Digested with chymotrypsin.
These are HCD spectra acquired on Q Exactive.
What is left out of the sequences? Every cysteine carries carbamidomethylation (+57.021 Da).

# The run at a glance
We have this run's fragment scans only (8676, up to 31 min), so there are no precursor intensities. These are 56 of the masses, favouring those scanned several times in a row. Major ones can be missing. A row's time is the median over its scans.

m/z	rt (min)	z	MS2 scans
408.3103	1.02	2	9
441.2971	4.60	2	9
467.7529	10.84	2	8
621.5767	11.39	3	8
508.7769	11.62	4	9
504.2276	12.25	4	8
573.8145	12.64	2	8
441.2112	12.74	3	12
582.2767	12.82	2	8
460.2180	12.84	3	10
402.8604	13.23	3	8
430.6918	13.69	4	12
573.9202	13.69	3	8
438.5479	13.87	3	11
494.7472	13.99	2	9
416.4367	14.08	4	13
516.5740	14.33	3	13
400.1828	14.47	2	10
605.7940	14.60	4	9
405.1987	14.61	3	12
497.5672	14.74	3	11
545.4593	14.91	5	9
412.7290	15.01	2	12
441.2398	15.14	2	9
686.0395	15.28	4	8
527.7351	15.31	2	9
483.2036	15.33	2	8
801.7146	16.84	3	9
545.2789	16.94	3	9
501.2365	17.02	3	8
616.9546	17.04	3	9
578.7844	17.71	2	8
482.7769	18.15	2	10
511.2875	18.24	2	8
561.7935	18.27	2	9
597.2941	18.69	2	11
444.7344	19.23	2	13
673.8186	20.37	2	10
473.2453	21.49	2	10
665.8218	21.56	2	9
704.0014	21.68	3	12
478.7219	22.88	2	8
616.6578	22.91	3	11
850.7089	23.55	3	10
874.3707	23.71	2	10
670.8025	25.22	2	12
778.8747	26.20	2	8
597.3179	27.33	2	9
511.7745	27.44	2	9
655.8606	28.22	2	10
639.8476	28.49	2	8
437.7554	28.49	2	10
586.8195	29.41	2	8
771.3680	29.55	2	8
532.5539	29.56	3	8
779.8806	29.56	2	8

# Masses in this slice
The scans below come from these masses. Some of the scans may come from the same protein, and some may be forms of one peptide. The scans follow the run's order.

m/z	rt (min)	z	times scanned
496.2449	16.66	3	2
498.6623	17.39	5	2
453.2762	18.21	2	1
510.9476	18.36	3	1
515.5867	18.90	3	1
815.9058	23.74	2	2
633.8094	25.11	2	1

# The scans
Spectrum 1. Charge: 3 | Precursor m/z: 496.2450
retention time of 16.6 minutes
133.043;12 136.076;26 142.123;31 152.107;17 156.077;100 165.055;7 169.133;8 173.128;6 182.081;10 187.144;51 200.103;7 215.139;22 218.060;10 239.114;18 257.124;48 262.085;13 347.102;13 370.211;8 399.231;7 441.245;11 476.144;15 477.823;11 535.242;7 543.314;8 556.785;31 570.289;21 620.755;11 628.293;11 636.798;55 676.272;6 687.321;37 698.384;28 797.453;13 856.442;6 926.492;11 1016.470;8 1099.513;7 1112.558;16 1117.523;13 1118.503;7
Annotation:
156.077 → y1
636.798 → y11^2
187.144 → a2
257.124 → y2
687.321 → y12^2
556.785 → y10^2
698.384 → y6
215.139 → b2
570.289 → y5
239.114 → y2-H2O
1112.558 → y10
476.144 → internal CGEE
347.102 → internal CGE
1117.523 → b10
262.085 → internal TC
797.453 → y7
133.043 → immonium C(cam)
441.245 → y4
926.492 → y8
218.060 → internal CG
370.211 → y3
1099.513 → b10-H2O
399.231 → y7^2
Interpretation: LTCGEEVKEAITH, probability 99%

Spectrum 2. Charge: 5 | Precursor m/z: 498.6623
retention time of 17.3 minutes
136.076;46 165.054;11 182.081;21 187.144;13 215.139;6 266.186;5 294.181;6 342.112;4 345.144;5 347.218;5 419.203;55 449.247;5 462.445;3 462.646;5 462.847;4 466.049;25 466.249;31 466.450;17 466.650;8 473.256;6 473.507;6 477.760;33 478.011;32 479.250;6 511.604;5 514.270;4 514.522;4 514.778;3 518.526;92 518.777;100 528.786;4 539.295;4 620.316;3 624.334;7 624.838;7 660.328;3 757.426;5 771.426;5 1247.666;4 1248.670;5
Annotation:
419.203 → b3
136.076 → immonium Y
182.081 → y1
479.250 → b8^2
294.181 → internal VPP
511.604 → y12^3
771.426 → b6
539.295 → internal PVRGE
528.786 → b9^2
620.316 → y9^2
660.328 → y10-NH3^2
Interpretation: RFDPVRGEVPPRYPRDVRDY, probability 90%

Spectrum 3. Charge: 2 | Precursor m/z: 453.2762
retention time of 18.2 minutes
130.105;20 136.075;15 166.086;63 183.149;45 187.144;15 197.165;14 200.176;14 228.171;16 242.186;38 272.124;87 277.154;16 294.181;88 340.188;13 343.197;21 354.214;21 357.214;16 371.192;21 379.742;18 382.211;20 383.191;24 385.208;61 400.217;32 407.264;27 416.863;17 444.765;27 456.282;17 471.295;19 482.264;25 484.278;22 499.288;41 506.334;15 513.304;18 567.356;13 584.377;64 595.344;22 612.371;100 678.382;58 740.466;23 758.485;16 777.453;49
Annotation:
612.371 → b6
294.181 → y2
272.124 → internal VGD
584.377 → a6
166.086 → y1
385.208 → internal GDVL
678.382 → y6
777.453 → y7
499.288 → b5
242.186 → internal LK
400.217 → b4
444.765 → parent-NH3^2
407.264 → y3
482.264 → b5-NH3
383.191 → b4-NH3
740.466 → b7
595.344 → b6-NH3
371.192 → internal VGDV
382.211 → b4-H2O
471.295 → a5
456.282 → internal DVLK
277.154 → y2-NH3
228.171 → b2
506.334 → y4
200.176 → a2
Interpretation: KVGDVLKF, probability 99%

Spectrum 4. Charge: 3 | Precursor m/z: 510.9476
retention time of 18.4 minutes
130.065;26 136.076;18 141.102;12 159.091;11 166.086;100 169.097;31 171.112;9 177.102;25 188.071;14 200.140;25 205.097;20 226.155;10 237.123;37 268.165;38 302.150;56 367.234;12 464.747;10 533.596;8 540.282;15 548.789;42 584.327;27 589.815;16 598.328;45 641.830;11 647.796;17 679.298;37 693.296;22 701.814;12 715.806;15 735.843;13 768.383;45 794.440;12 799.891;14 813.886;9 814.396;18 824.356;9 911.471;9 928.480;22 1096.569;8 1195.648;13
Annotation:
166.086 → y1
598.328 → b11^2
548.789 → b10^2
268.165 → internal VPA
237.123 → y2
928.480 → b8
589.815 → b11-NH3^2
540.282 → b10-NH3^2
1195.648 → b11
367.234 → internal VPAV
464.747 → b8^2
911.471 → b8-NH3
1096.569 → b10
Interpretation: SKKENNQVPAVVAF, probability 90%

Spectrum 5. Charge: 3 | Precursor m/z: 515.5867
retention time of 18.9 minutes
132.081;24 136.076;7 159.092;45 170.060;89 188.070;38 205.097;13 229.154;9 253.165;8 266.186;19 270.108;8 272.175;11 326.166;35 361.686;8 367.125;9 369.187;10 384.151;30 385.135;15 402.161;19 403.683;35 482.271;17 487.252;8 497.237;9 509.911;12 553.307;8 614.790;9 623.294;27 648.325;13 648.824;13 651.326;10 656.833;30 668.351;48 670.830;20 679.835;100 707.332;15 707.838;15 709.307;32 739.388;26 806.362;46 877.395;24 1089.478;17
Annotation:
679.835 → y11^2
668.351 → b5
806.362 → y6
159.092 → immonium W
403.683 → y6^2
326.166 → b5-NH3^2
709.307 → y5
623.294 → y10^2
739.388 → b6
877.395 → y7
670.830 → b11^2
1089.478 → y9
482.271 → internal IRPD
205.097 → y1
509.911 → parent-NH3^3
272.175 → a2
369.187 → internal RPD
651.326 → b5-NH3
361.686 → b6-NH3^2
Interpretation: WIRPDAPSRCTW, probability 99%

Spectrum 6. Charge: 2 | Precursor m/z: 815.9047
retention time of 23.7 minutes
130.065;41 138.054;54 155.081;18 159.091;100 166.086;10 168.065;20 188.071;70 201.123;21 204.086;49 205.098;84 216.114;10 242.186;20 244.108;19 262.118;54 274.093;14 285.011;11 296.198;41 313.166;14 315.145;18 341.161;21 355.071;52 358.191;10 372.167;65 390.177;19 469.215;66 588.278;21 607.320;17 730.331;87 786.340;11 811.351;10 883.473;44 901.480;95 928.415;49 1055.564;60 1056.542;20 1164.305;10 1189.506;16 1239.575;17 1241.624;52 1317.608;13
Annotation:
159.091 → immonium W
901.480 → b8
730.331 → y6
205.098 → y1
469.215 → internal PGWQ
372.167 → y3-H2O
1055.564 → b10
262.118 → y2
1241.624 → b11
883.473 → b8-H2O
296.198 → b3-H2O
341.161 → internal PGW
201.123 → b2
242.186 → internal IK
390.177 → y3
244.108 → y2-H2O
155.081 → internal PG
315.145 → internal WQ
1189.506 → y10
1317.608 → y11
Interpretation: ISIKPTCTPGWQGW, probability 99%

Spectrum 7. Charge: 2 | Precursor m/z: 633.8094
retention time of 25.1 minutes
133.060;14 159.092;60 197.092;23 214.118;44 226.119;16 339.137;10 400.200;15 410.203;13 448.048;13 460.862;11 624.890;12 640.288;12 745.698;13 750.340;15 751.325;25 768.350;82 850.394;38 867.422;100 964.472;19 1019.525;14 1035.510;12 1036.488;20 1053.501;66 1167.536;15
Annotation:
867.422 → y7
1053.501 → y8
159.092 → immonium W
214.118 → b3
850.394 → y7-NH3
1036.488 → y8-NH3
400.200 → b4
1167.536 → y10
Interpretation: VGGWNEGEKKY, probability 75%

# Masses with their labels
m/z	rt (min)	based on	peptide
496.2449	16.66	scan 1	LTCGEEVKEAITH
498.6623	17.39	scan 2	RFDPVRGEVPPRYPRDVRDY
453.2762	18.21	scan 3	KVGDVLKF
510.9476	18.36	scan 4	SKKENNQVPAVVAF
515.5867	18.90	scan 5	WIRPDAPSRCTW
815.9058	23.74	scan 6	ISIKPTCTPGWQGW
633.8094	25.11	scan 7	VGGWNEGEKKY (uncertain)